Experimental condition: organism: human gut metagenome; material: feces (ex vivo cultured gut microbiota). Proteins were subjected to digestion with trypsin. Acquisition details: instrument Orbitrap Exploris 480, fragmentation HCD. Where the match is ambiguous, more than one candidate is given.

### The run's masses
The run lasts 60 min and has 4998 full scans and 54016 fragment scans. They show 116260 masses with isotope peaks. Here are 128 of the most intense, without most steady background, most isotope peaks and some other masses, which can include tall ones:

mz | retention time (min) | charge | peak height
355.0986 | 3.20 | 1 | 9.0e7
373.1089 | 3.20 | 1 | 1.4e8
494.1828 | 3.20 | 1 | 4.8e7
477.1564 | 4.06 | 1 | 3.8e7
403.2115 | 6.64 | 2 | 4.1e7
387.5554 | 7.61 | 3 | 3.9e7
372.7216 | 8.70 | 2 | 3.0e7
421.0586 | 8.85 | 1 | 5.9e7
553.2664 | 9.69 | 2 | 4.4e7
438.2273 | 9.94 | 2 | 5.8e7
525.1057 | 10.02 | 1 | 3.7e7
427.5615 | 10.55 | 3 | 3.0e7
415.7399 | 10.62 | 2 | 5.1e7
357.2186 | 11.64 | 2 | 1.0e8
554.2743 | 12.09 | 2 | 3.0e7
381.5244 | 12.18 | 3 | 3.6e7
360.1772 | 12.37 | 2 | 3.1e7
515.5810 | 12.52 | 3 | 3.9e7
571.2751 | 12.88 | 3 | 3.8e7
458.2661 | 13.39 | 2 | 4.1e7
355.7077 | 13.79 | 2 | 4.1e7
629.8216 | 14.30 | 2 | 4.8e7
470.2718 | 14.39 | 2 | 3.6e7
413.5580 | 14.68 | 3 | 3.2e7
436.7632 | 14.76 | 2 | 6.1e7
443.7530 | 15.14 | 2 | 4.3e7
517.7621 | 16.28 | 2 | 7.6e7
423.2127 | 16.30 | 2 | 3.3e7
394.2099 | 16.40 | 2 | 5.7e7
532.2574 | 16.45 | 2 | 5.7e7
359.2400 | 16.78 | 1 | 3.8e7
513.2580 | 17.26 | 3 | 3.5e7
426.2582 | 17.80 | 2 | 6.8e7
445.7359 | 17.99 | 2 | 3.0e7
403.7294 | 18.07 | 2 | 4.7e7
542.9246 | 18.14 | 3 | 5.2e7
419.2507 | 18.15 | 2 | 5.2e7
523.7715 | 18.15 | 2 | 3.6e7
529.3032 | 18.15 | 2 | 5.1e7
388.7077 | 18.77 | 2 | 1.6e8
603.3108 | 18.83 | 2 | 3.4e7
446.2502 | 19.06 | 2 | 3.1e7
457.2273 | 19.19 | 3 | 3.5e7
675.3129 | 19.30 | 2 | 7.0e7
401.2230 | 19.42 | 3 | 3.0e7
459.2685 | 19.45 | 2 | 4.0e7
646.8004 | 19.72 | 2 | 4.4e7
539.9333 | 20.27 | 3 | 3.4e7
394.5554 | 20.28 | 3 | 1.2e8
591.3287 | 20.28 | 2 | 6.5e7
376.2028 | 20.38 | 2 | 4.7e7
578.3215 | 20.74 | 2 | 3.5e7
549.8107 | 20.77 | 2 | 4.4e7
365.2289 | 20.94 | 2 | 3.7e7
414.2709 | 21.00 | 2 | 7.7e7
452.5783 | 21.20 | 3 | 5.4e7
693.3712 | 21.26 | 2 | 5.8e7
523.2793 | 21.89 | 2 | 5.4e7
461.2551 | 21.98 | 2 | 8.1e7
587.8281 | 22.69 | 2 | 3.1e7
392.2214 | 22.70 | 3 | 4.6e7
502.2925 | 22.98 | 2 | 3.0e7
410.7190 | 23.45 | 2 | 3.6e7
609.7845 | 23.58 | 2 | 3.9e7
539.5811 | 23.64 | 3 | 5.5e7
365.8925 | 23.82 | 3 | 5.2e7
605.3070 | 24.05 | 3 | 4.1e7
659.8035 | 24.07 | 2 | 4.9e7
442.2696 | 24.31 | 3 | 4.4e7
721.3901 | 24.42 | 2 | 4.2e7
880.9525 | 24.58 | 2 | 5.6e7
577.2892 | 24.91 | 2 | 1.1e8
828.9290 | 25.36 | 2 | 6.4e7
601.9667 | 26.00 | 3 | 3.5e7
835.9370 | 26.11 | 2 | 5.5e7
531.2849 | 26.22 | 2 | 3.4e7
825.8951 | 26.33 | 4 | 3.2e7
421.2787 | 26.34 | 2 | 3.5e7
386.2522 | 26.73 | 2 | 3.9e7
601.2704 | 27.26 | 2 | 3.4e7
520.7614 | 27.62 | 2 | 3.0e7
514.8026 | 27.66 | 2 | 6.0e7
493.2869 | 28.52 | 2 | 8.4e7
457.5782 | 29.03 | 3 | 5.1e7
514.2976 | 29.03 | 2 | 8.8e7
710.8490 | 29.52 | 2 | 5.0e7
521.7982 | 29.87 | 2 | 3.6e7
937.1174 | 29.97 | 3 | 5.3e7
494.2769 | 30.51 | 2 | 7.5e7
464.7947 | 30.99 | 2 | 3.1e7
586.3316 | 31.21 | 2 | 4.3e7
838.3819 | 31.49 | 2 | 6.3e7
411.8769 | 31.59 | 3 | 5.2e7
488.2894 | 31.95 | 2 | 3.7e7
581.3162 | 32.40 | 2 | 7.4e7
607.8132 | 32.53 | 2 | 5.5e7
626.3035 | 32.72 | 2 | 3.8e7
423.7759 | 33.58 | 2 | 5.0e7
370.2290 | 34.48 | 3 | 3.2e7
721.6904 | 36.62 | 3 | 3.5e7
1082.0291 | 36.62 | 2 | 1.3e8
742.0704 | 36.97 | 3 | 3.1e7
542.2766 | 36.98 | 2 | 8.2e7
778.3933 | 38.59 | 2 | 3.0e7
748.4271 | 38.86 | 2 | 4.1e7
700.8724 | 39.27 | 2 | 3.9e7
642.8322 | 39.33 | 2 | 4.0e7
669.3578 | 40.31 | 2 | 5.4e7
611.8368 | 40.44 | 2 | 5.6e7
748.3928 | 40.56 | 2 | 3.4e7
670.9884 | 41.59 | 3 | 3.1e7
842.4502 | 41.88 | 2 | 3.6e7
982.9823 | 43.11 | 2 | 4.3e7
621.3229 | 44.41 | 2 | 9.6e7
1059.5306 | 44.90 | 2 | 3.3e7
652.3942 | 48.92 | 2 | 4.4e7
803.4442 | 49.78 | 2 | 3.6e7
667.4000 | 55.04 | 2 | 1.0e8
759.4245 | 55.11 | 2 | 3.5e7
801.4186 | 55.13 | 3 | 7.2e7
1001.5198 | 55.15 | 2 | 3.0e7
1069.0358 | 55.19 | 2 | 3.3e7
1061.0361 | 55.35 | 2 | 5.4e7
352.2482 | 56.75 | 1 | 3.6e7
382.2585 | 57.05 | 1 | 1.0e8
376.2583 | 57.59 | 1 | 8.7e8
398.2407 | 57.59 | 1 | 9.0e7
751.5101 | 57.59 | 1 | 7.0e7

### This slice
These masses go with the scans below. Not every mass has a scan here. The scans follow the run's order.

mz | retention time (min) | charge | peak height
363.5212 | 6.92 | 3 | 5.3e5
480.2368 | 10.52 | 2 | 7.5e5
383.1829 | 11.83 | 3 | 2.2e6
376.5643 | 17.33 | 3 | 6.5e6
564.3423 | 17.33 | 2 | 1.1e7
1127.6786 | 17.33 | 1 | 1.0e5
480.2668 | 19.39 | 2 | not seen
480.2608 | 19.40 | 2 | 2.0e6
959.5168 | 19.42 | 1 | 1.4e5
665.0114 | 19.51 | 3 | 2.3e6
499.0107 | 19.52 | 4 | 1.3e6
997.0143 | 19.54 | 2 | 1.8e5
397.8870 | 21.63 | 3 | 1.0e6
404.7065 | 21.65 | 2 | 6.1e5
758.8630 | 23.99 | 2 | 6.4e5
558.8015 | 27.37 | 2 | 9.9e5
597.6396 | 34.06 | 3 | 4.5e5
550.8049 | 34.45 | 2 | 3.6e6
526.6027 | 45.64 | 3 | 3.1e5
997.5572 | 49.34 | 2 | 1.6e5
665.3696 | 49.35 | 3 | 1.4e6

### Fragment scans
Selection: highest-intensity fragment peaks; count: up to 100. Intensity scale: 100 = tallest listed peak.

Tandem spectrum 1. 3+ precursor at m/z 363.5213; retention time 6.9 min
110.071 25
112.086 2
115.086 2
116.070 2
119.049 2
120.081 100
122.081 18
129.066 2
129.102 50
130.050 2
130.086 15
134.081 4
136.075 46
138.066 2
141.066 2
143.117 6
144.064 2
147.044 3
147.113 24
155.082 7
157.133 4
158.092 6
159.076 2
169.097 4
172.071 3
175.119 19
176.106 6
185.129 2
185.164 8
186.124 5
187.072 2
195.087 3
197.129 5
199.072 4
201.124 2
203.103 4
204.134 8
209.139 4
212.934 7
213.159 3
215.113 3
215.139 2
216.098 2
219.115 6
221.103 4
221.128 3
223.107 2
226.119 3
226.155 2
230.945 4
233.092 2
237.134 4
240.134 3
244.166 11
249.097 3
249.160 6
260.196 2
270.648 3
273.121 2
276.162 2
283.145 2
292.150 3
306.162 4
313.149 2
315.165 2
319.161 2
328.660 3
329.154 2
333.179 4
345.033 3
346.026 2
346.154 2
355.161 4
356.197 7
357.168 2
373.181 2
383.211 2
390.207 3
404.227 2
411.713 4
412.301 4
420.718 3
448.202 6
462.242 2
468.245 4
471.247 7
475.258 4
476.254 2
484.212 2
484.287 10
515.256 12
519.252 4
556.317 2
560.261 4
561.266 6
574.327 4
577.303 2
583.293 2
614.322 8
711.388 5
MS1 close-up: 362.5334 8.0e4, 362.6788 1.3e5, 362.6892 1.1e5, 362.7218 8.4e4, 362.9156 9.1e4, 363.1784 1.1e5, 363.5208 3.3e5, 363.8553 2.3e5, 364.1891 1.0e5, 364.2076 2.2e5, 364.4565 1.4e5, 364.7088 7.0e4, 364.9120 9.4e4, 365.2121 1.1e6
Sequence: FTEHVRGDK
Confidence: secure
Peaks accounted for:
- 110.071: Imm-H
- 112.086: Imm-R-17
- 120.081: Imm-F
- 129.102: y1-18
- 130.086: y1-17
- 147.113: y1
- 221.128: a2
- 319.161: y3
- 329.154: RGD internal
- 356.197: y6(2+)
- 411.713: y7-18(2+)
- 420.718: y7(2+)
- 462.242: y8-18(2+)
- 471.247: y8(2+)
- 475.258: y4
- 556.317: y5-18
- 574.327: y5
- 711.388: y6

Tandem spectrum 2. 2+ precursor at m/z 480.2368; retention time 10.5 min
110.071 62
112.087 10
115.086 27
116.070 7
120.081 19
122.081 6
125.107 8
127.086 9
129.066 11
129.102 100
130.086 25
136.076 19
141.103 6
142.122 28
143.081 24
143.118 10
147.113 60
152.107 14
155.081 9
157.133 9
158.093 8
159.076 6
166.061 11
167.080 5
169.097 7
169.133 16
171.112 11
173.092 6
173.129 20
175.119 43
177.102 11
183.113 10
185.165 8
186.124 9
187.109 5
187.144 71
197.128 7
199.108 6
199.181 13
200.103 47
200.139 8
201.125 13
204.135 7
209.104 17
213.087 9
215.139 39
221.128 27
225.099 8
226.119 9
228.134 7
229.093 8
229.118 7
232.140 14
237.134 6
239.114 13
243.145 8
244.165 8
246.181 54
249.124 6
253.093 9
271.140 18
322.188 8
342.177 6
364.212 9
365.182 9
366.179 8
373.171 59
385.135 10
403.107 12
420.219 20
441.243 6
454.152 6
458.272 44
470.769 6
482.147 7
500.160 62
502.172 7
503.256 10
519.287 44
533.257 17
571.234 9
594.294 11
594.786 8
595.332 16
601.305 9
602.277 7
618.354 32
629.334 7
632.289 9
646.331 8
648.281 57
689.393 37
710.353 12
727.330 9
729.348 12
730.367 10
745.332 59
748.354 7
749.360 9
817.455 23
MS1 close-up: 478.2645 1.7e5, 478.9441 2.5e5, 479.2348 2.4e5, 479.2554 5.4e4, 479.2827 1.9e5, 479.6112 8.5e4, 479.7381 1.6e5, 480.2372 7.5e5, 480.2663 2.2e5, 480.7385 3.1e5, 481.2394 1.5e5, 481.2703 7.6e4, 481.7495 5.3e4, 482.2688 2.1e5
Sequence: LTPN[Deamidated]GDDVK
Confidence: secure
Peaks accounted for:
- 129.102: y1-18
- 130.086: y1-17
- 147.113: y1
- 187.144: a2
- 197.128: b2-18
- 215.139: b2
- 246.181: y2
- 373.171: y7(2+)
- 385.135: PN[Deamidated]GD internal
- 403.107: N[Deamidated]GDD internal
- 500.160: PN[Deamidated]GDD internal
- 533.257: y5
- 648.281: y6
- 727.330: y7-18
- 745.332: y7

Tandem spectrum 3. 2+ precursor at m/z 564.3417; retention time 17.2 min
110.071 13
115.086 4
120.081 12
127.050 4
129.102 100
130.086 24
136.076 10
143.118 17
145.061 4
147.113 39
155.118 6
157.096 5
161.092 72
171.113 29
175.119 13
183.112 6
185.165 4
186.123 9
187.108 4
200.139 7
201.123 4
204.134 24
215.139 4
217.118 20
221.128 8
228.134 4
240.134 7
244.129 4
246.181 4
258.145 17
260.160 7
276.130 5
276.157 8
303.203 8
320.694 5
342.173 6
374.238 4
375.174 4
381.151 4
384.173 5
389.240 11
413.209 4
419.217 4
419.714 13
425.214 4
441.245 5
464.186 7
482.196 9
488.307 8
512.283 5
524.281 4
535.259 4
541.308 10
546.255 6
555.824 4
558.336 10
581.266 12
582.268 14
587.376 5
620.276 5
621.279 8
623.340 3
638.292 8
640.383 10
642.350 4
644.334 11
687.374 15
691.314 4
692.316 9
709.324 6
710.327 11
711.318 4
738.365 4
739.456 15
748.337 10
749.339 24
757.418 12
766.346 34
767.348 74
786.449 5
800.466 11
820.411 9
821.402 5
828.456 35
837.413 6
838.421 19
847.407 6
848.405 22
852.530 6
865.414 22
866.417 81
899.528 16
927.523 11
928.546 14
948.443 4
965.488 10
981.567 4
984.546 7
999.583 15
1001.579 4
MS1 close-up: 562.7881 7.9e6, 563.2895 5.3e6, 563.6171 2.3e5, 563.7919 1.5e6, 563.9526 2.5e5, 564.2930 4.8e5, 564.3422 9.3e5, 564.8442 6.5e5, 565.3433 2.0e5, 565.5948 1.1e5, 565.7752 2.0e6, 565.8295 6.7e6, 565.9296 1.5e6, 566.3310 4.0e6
Sequence: KAGANVVVLEK
Confidence: secure
Peaks accounted for:
- 129.102: y1-18
- 130.086: y1-17
- 147.113: y1
- 183.112: b2-17
- 200.139: b2
- 240.134: b3-17
- 258.145: y2-18
- 276.157: y2
- 320.694: b7(2+)
- 389.240: y3
- 425.214: b5-17
- 488.307: y4
- 524.281: b6-17
- 541.308: b6
- 555.824: p-17(2+)
- 587.376: y5
- 640.383: b7
- 852.530: b9
- 928.546: y9
- 981.567: b10
- 999.583: y10

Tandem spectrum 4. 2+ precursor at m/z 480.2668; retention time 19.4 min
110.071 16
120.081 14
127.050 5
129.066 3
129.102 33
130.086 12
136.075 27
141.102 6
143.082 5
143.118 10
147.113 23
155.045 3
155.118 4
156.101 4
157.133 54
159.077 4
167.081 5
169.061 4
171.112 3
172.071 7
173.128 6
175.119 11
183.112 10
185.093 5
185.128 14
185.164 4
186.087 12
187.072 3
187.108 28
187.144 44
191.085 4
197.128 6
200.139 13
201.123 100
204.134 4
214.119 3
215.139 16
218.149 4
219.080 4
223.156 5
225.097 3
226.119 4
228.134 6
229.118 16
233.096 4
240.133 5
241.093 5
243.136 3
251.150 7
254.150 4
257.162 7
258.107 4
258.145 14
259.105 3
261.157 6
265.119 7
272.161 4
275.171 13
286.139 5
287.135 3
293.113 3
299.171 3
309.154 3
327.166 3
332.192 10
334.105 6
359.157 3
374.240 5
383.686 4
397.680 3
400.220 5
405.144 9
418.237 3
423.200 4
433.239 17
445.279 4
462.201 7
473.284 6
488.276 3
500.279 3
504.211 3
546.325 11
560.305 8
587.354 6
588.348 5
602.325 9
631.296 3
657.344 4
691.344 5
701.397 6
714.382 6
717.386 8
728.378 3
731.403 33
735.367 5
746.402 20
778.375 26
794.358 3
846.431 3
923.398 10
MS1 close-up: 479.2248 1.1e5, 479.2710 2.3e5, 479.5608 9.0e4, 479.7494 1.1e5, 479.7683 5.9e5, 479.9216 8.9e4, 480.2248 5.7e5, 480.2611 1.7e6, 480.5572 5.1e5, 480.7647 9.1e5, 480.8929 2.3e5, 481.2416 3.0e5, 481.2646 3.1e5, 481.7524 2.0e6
Sequence: DLGQITGQK
Confidence: probable
Peaks accounted for:
- 129.102: y1-18
- 130.086: y1-17
- 147.113: y1
- 201.123: a2
- 229.118: b2
- 254.150: ITG-18 internal
- 257.162: y2-18
- 258.145: a3
- 272.161: ITG internal
- 275.171: y2
- 286.139: b3
- 287.135: TGQ internal
- 299.171: LGQ internal
- 332.192: y3
- 400.220: GQIT internal
- 433.239: y4
- 546.325: y5
- 714.382: y7-17
- 731.403: y7

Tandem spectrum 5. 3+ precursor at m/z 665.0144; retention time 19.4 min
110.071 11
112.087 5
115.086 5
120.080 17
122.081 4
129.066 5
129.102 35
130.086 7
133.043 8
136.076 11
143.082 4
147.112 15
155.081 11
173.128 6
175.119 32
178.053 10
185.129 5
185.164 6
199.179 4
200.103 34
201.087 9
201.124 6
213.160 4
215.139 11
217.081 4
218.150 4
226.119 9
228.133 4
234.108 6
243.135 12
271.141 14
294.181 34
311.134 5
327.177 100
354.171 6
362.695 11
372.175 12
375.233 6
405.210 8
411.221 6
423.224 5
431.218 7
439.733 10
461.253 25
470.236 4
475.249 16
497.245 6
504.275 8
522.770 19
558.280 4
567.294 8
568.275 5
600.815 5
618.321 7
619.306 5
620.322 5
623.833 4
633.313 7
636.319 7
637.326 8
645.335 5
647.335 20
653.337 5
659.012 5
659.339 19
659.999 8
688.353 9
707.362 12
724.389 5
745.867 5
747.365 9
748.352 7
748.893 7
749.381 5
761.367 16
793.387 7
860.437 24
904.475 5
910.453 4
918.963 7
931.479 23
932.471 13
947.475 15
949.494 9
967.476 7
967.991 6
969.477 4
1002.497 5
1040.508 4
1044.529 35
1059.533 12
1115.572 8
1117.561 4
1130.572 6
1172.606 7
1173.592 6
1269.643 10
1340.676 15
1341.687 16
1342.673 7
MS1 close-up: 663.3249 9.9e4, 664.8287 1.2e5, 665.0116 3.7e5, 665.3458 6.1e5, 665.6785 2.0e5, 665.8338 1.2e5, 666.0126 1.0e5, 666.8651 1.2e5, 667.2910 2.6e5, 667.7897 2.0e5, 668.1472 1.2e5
Sequence: RRPAGDAPGAPSLENETVR
Confidence: secure
Peaks accounted for:
- 112.087: Imm-R-17
- 129.066: AG internal
- 155.081: PG internal
- 173.128: SL-28 internal
- 175.119: y1
- 201.124: SL internal
- 215.139: LE-28 internal
- 226.119: PAG internal
- 243.135: LE internal
- 327.177: b6(2+)
- 362.695: b7(2+)
- 375.233: y3
- 411.221: b8(2+)
- 431.218: b9-17(2+)
- 439.733: b9(2+)
- 475.249: b10(2+)
- 504.275: y4
- 522.770: y9(2+)
- 558.280: y10(2+)
- 567.294: b12(2+)
- 618.321: y5
- 623.833: b13(2+)
- 636.319: b6-17
- 653.337: b6
- 659.012: p-18(3+)
- 659.339: p-17(3+)
- 688.353: b14(2+)
- 707.362: b7-17
- 724.389: b7
- 747.365: y6
- 748.352: y15-17(2+)
- 860.437: y7
- 910.453: y18-17(2+)
- 918.963: y18(2+)
- 931.479: b10-18
- 932.471: b10-17
- 947.475: y8
- 949.494: b10
- 1044.529: y9
- 1115.572: y10
- 1269.643: y12
- 1340.676: y13
- 1341.687: y13+i

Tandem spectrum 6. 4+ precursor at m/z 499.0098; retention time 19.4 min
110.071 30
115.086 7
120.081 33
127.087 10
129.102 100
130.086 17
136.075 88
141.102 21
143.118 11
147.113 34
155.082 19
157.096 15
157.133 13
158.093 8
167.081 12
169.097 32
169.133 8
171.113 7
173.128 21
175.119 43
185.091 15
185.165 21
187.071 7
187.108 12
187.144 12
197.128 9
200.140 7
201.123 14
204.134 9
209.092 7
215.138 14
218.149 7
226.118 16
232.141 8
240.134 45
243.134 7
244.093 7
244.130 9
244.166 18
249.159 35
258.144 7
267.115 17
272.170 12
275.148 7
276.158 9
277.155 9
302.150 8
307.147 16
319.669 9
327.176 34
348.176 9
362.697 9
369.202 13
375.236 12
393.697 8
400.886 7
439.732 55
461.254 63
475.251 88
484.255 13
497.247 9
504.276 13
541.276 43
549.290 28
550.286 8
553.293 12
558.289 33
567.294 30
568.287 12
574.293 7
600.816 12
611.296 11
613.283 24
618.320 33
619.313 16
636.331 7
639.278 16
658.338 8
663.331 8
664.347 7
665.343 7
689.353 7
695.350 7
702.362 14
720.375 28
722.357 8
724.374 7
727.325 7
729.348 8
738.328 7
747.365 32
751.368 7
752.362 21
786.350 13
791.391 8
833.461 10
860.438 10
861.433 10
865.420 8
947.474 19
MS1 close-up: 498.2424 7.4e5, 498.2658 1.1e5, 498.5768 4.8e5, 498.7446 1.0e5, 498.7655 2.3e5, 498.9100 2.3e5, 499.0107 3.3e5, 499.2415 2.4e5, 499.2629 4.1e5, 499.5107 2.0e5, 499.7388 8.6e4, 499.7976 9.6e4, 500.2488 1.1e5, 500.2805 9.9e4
The same neutral mass as scan 5, at another charge and at about the same time. Recurring here: scan 5's y1, y3, y4, y5, y6, y7, y8 and y10(2+).
Sequence: RRPAGDAPGAPSLENETVR
Confidence: secure
Peaks accounted for:
- 158.093: y1-17
- 175.119: y1
- 226.118: PAG internal
- 244.093: AGD internal
- 244.130: y4-17(2+)
- 327.176: b6(2+)
- 362.697: b7(2+)
- 375.236: y3
- 439.732: b9(2+)
- 475.251: b10(2+)
- 497.247: b15(3+)
- 504.276: y4
- 549.290: y10-18(2+)
- 558.289: y10(2+)
- 567.294: b12(2+)
- 618.320: y5
- 636.331: b6-17
- 724.374: b7
- 729.348: y6-18
- 747.365: y6
- 860.438: y7
- 861.433: b9-17
- 947.474: y8

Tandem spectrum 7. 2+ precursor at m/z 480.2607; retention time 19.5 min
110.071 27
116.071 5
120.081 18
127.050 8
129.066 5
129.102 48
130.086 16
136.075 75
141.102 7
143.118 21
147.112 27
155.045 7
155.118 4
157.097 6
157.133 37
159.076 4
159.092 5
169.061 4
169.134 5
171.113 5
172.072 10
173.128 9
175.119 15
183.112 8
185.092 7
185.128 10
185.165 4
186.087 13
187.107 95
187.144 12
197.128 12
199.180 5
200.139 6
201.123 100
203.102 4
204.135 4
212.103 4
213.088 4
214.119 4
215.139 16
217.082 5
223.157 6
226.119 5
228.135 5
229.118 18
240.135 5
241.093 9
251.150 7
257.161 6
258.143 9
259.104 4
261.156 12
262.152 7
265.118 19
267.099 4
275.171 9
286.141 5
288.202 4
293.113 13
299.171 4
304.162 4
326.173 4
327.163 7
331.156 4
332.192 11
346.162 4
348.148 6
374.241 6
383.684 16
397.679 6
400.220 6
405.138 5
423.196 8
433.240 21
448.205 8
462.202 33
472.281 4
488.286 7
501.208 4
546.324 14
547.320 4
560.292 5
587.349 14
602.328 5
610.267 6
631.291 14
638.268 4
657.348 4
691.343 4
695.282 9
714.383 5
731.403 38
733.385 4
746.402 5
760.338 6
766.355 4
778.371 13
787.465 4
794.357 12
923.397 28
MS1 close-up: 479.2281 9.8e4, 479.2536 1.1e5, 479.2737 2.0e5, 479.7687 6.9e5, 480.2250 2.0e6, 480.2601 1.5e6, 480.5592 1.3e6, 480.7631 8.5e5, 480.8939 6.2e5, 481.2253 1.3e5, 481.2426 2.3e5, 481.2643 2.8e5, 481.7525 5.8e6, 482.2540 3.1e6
Same precursor as scan 4 and at about the same time. Shared peaks include scan 4's b2, b3, y1, y2, y3, y4, y5 and y7.
Sequence: DLGQITGQK
Confidence: secure
Peaks accounted for:
- 129.102: y1-18
- 130.086: y1-17
- 147.112: y1
- 201.123: a2
- 229.118: b2
- 257.161: y2-18
- 258.143: a3
- 275.171: y2
- 286.141: b3
- 299.171: LGQ internal
- 332.192: y3
- 400.220: GQIT internal
- 433.240: y4
- 546.324: y5
- 714.383: y7-17
- 731.403: y7

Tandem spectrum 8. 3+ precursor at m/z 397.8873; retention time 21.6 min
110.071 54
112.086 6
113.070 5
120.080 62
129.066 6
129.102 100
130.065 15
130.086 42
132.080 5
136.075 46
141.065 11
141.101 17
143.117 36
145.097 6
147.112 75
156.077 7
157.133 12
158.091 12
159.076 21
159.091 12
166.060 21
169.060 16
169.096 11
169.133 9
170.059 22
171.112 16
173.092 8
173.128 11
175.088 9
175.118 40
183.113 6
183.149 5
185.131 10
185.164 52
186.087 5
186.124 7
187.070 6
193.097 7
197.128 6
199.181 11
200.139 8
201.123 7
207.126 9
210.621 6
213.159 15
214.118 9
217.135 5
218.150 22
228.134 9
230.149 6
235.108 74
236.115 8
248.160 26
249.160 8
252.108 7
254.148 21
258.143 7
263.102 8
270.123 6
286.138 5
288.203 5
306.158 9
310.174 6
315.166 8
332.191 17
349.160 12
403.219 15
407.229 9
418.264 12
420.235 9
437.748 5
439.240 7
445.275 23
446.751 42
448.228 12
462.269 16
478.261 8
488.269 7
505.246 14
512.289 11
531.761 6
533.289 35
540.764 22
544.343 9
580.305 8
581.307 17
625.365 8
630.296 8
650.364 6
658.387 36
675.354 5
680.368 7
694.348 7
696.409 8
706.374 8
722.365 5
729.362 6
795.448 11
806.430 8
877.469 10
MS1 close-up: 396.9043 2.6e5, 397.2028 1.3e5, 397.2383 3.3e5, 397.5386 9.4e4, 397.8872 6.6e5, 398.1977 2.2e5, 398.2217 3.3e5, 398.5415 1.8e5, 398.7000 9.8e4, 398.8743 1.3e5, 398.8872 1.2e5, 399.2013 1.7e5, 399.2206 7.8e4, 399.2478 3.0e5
Sequence: EGIPHNVLNAK
Confidence: secure
Peaks accounted for:
- 110.071: Imm-H
- 129.102: y1-18
- 130.086: y1-17
- 147.112: y1
- 159.076: a2
- 169.060: b2-18
- 187.070: b2
- 200.139: y2-18
- 201.123: y2-17
- 218.150: y2
- 315.166: y3-17
- 332.191: y3
- 349.160: PHN internal
- 445.275: y4
- 446.751: y8(2+)
- 448.228: PHNV internal
- 544.343: y5
- 630.296: b6-18
- 658.387: y6
- 675.354: PHNVLN internal
- 729.362: b7-18
- 795.448: y7

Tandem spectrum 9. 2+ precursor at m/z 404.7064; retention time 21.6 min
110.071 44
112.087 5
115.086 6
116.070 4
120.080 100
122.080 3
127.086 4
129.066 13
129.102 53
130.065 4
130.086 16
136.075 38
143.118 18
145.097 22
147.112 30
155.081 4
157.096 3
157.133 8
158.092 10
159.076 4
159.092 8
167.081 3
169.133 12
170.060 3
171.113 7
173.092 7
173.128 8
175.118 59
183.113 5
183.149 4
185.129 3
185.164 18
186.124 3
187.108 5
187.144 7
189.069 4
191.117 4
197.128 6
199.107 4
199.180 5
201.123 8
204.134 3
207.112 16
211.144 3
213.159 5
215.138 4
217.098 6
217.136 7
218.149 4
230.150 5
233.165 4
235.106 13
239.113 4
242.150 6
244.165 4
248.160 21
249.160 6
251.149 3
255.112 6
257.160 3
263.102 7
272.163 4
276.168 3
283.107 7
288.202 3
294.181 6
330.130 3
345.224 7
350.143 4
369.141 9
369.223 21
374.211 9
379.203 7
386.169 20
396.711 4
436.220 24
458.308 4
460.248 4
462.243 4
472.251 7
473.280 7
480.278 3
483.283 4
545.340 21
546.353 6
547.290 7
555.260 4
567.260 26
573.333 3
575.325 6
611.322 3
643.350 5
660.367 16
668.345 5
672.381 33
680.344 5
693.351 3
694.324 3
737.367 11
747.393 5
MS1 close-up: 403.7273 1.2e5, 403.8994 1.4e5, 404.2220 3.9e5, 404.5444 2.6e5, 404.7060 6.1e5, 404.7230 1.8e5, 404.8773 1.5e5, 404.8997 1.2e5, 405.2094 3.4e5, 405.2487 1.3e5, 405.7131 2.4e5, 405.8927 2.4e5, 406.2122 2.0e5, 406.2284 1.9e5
Sequence: AGLMGMTK
Confidence: secure
Peaks accounted for:
- 129.066: b2
- 129.102: y1-18
- 130.086: y1-17
- 147.112: y1
- 230.150: y2-18
- 242.150: b3
- 248.160: y2
- 379.203: y3
- 436.220: y4
- 567.260: y5
- 680.344: y6
- 737.367: y7

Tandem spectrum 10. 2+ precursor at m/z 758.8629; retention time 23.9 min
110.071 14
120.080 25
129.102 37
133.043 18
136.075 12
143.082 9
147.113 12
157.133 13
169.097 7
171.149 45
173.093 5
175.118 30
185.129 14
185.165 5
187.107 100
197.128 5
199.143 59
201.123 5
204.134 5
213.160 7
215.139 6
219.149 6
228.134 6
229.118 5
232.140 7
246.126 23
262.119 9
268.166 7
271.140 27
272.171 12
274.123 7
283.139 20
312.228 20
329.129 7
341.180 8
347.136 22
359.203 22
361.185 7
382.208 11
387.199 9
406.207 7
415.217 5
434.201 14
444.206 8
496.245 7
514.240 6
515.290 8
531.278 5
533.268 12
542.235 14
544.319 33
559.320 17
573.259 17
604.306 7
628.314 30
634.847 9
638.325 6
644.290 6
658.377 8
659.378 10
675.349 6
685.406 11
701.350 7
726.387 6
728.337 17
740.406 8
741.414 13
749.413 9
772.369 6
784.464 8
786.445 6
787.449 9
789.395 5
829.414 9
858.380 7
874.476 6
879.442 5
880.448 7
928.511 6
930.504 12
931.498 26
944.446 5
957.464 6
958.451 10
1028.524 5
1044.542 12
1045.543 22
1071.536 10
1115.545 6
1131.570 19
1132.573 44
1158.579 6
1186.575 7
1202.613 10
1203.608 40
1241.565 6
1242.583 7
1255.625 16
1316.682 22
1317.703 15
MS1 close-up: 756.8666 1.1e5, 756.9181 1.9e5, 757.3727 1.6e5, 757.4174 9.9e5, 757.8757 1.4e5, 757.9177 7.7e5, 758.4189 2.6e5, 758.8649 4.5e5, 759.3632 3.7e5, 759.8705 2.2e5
Sequence: AAQYVAANPGQVC[Carbamidomethyl]PA
Confidence: secure
Peaks accounted for:
- 133.043: Imm-C(cam)
- 136.075: Imm-Y
- 143.082: b2
- 169.097: y2-18
- 187.107: y2
- 271.140: b3
- 329.129: y3-18
- 347.136: y3
- 406.207: a4
- 434.201: b4
- 533.268: b5
- 604.306: b6
- 675.349: b7
- 728.337: y7
- 772.369: b8-17
- 789.395: b8
- 1071.536: b11

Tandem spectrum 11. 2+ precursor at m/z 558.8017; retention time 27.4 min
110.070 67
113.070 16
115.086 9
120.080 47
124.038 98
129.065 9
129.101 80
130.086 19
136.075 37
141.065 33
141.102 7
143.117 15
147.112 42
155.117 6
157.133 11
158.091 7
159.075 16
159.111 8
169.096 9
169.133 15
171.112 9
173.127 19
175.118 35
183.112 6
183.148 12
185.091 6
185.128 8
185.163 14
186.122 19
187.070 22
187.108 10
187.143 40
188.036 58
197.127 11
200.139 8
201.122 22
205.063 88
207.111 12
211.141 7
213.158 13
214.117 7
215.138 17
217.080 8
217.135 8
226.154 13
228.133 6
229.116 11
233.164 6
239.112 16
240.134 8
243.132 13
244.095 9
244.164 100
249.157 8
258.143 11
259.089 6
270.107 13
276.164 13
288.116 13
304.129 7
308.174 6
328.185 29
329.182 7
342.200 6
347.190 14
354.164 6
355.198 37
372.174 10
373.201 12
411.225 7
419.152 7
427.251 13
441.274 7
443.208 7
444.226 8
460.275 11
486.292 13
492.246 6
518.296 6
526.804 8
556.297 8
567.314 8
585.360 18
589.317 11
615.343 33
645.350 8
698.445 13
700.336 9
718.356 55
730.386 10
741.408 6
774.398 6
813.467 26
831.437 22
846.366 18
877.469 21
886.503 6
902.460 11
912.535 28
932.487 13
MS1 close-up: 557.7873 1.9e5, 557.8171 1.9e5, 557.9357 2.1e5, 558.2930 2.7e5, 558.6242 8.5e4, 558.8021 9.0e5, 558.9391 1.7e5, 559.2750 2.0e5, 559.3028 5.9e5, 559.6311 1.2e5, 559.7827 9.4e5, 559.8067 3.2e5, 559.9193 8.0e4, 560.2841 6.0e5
Sequence: GM[Oxidation]VDIVIEPK
Confidence: secure
Peaks accounted for:
- 129.101: y1-18
- 130.086: y1-17
- 141.065: b2-64
- 147.112: y1
- 205.063: b2
- 226.154: y2-18
- 240.134: b3-64
- 244.164: y2
- 304.129: b3
- 328.185: VDI internal
- 342.200: VIE internal
- 355.198: y3-18
- 373.201: y3
- 419.152: b4
- 427.251: VDIV internal
- 486.292: y4
- 567.314: b6-64
- 585.360: y5
- 698.445: y6
- 813.467: y7
- 912.535: y8

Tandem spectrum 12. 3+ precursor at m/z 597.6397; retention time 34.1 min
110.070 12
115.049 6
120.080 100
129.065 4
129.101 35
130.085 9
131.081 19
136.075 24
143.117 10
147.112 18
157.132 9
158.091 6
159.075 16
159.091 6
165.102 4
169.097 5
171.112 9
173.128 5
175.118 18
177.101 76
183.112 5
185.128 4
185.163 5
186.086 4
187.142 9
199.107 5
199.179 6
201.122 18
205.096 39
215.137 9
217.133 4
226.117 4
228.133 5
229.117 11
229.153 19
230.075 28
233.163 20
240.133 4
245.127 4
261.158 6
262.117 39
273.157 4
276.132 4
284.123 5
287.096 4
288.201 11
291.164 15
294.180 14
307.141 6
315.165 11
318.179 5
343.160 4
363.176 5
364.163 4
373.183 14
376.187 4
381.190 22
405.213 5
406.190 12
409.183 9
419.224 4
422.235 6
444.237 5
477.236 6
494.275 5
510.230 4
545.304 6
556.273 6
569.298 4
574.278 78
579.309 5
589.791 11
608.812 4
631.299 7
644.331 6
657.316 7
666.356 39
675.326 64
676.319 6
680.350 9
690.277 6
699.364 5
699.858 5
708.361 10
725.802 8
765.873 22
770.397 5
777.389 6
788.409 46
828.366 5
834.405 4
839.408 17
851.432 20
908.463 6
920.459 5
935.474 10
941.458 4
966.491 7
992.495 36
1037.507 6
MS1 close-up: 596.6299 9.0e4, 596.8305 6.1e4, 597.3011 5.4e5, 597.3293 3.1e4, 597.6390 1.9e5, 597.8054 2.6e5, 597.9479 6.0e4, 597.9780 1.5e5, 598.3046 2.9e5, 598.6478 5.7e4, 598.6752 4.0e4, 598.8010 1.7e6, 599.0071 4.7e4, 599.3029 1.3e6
Sequence: IFDQATLDRADQELR
Confidence: secure
Peaks accounted for:
- 120.080: Imm-F
- 158.091: y1-17
- 175.118: y1
- 233.163: a2
- 261.158: b2
- 273.157: y4(2+)
- 288.201: y2
- 376.187: b3
- 444.237: y7(2+)
- 545.304: y4
- 608.812: y10(2+)
- 644.331: y11(2+)
- 676.319: b6
- 699.364: y12-18(2+)
- 708.361: y12(2+)
- 765.873: y13(2+)
- 839.408: y14(2+)
Probably co-isolated: GGDLGQPFQFK [z=2] - b2 115.049, y1 147.112, b3 230.075, y2 294.180, b4 343.160, y3 422.235, y5 666.356, y7 851.432

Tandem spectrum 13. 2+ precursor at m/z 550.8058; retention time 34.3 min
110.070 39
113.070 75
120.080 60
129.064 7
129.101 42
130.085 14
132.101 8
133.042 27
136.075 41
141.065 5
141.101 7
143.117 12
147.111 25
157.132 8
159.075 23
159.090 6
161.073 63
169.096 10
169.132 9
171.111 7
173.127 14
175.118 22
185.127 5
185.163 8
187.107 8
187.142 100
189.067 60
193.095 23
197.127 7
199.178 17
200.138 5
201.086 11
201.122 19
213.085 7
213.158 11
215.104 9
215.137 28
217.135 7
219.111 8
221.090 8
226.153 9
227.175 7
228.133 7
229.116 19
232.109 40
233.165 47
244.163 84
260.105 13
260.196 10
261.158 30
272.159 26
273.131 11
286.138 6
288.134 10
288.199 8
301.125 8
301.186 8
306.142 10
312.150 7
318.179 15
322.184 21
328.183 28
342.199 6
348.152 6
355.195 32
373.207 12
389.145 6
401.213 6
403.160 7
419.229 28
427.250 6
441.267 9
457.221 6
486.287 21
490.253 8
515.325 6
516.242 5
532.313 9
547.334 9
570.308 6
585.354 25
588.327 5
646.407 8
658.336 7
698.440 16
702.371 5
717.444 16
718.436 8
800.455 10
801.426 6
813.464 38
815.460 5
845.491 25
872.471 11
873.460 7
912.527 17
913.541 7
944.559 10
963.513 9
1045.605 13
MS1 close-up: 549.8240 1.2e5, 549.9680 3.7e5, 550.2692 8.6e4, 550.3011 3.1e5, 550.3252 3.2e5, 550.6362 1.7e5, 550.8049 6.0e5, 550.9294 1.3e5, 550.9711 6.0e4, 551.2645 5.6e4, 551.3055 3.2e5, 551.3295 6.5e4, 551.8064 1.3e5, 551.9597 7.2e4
Relative to scan 11, this peptide measures about 15.99 Da lighter. Recurring here: that scan's y1, y2, y3, y4, y5, y6, y7 and y8. Shifted by that mass: that scan's b2 to 189.067, b3 to 288.134, b4 to 403.160.
Sequence: GMVDIVIEPK
Confidence: secure
Peaks accounted for:
- 129.101: y1-18
- 130.085: y1-17
- 147.111: y1
- 161.073: a2
- 189.067: b2
- 226.153: y2-18
- 244.163: y2
- 288.134: b3
- 328.183: VDI internal
- 342.199: VIE internal
- 355.195: y3-18
- 373.207: y3
- 403.160: b4
- 427.250: VDIV internal
- 441.267: DIVI internal
- 486.287: y4
- 516.242: b5
- 585.354: y5
- 698.440: y6
- 813.464: y7
- 912.527: y8
Probably co-isolated: TLC[Carbamidomethyl]VETVQAVKFPR [z=3] - y1 175.118, b2 215.137, y4 547.334, y7 845.491, y8 944.559, y9 1045.605

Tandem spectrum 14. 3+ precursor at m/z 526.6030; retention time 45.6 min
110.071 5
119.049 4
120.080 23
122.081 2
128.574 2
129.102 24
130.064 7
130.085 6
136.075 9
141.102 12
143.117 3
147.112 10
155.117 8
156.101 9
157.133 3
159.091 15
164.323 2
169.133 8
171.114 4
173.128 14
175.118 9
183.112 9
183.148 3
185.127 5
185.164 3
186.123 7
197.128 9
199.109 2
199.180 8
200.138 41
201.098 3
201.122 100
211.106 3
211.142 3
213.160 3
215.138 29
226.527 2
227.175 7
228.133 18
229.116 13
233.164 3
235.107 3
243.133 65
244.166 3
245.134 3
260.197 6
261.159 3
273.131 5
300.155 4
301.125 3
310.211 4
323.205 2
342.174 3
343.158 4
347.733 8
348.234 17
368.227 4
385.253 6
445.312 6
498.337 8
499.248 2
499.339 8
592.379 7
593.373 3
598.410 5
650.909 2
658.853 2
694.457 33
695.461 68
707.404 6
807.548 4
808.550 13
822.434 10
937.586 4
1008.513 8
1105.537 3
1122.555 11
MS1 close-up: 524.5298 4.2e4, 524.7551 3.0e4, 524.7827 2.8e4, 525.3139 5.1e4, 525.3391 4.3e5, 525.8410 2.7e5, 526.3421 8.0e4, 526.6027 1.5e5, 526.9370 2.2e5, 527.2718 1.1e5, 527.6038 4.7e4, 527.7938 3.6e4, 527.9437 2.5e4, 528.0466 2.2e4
Sequence: DININWDDFGKLK
Confidence: secure
Peaks accounted for:
- 120.080: Imm-F
- 129.102: y1-18
- 130.085: y1-17
- 147.112: y1
- 159.091: Imm-W
- 201.122: a2
- 211.106: b2-18
- 229.116: b2
- 260.197: y2
- 342.174: NIN internal
- 343.158: b3
- 445.312: y4
- 592.379: y5
- 707.404: y6
- 822.434: y7
- 1008.513: y8
- 1105.537: y9-17
- 1122.555: y9

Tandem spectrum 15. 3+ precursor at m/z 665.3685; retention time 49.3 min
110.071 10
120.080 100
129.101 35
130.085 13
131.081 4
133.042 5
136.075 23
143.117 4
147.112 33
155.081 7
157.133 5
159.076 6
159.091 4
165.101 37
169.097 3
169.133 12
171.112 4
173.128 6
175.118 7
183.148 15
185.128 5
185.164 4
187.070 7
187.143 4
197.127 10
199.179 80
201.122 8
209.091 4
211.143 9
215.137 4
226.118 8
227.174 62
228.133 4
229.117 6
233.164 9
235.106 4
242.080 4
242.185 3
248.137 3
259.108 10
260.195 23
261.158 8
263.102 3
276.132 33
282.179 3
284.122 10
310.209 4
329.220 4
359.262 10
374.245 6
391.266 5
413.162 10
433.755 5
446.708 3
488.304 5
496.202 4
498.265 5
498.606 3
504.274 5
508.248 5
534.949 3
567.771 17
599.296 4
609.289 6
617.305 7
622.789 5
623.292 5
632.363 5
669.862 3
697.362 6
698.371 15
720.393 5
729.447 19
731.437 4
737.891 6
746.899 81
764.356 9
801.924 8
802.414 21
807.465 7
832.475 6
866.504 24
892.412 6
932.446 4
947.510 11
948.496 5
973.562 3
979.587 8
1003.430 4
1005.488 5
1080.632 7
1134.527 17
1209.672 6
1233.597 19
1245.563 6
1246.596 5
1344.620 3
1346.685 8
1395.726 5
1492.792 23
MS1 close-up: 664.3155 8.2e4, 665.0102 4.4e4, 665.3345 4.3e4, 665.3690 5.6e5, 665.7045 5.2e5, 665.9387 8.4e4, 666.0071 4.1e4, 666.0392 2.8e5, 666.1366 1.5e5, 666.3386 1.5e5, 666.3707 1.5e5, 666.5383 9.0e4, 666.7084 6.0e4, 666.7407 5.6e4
Sequence: ILFQPGEETLHGALEVLK
Confidence: secure
Peaks accounted for:
- 110.071: Imm-H
- 120.080: Imm-F
- 129.101: y1-18
- 130.085: y1-17
- 147.112: y1
- 155.081: PG internal
- 157.133: AL-28 internal
- 159.076: GE-28 internal
- 185.128: AL internal
- 187.070: GE internal
- 187.143: TL-28 internal
- 197.127: TL-18 internal
- 199.179: a2
- 201.122: EV-28 internal
- 215.137: TL internal
- 226.118: QP internal
- 227.174: b2
- 229.117: EV internal
- 233.164: LF-28 internal
- 242.185: y2-18
- 248.137: FQ-28 internal
- 260.195: y2
- 261.158: LF internal
- 276.132: FQ internal
- 284.122: PGE internal
- 359.262: y3
- 374.245: b3
- 413.162: PGEE internal
- 433.755: y8(2+)
- 488.304: y4
- 669.862: y12(2+)
- 698.371: y13(2+)
- 729.447: y7
- 737.891: y14-18(2+)
- 746.899: y14(2+)
- 801.924: y15-18(2+)
- 802.414: y15-17(2+)
- 866.504: y8
- 979.587: y9
- 1080.632: y10
- 1209.672: y11
- 1395.726: y13
- 1492.792: y14

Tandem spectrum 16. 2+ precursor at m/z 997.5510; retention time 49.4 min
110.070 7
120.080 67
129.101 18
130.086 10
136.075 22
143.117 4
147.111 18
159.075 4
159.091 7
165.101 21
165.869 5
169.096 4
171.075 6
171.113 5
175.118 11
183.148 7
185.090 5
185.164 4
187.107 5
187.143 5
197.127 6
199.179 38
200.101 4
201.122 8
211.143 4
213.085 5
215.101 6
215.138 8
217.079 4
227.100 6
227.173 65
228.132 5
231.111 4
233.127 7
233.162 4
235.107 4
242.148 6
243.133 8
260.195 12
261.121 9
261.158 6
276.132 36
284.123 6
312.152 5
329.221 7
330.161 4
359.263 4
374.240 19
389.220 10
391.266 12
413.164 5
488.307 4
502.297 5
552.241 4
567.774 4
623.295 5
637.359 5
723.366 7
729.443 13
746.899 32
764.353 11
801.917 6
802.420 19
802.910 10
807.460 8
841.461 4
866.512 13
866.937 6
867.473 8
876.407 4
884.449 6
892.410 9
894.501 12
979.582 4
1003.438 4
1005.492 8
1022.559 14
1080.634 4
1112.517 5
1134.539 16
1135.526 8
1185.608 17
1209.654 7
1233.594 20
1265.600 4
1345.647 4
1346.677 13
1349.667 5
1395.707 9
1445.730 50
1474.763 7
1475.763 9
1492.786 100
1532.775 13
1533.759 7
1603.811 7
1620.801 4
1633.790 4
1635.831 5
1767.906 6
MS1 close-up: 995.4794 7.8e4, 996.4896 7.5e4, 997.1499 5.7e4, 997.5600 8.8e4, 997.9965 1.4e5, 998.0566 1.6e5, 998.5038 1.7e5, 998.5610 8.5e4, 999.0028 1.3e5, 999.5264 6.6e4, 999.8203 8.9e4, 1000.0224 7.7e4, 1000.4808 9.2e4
The same neutral mass as scan 15, at another charge and at about the same time. The peaks in common include that scan's y3, y4, y7, y8, y9, y10, y14 and y14(2+).
Sequence: ILFQPGEETLHGALEVLK
Confidence: secure
Peaks accounted for:
- 110.070: Imm-H
- 120.080: Imm-F
- 129.101: y1-18
- 130.086: y1-17
- 147.111: y1
- 187.143: TL-28 internal
- 197.127: TL-18 internal
- 199.179: a2
- 215.138: TL internal
- 227.173: b2
- 233.162: LF-28 internal
- 242.148: GAL internal
- 243.133: LE internal
- 260.195: y2
- 261.158: LF internal
- 276.132: FQ internal
- 284.123: PGE internal
- 359.263: y3
- 374.240: b3
- 413.164: PGEE internal
- 488.307: y4
- 502.297: b4
- 729.443: y7
- 746.899: y14(2+)
- 801.917: y15-18(2+)
- 802.420: y15-17(2+)
- 866.512: y8
- 884.449: y16(2+)
- 979.582: y9
- 1080.634: y10
- 1474.763: y14-18
- 1475.763: y14-17
- 1492.786: y14
- 1603.811: y15-17
- 1635.831: b15
- 1767.906: y16
Probably co-isolated: VDFTSPYYQSGLSYLVR [z=2] - y1 175.118, b2 215.101, y5 637.359, y7 807.460, y8 894.501, y9 1022.559, y12 1445.730

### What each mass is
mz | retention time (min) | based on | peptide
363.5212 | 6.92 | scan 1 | FTEHVRGDK
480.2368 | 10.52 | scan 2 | LTPN[Deamidated]GDDVK
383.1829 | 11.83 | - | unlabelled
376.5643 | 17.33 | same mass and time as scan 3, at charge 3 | KAGANVVVLEK
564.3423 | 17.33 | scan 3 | KAGANVVVLEK
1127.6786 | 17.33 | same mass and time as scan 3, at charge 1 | KAGANVVVLEK
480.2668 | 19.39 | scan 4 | DLGQITGQK
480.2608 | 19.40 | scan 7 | DLGQITGQK
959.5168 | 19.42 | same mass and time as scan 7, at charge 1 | DLGQITGQK
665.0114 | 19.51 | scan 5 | RRPAGDAPGAPSLENETVR
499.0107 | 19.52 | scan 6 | RRPAGDAPGAPSLENETVR
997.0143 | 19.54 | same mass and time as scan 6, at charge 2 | RRPAGDAPGAPSLENETVR
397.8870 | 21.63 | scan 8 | EGIPHNVLNAK
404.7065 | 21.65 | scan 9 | AGLMGMTK
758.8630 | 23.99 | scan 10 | AAQYVAANPGQVC[Carbamidomethyl]PA
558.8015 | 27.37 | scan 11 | GM[Oxidation]VDIVIEPK
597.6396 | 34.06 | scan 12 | IFDQATLDRADQELR
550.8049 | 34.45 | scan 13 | GMVDIVIEPK
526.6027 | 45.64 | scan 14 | DININWDDFGKLK
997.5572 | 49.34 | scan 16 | ILFQPGEETLHGALEVLK
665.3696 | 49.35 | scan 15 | ILFQPGEETLHGALEVLK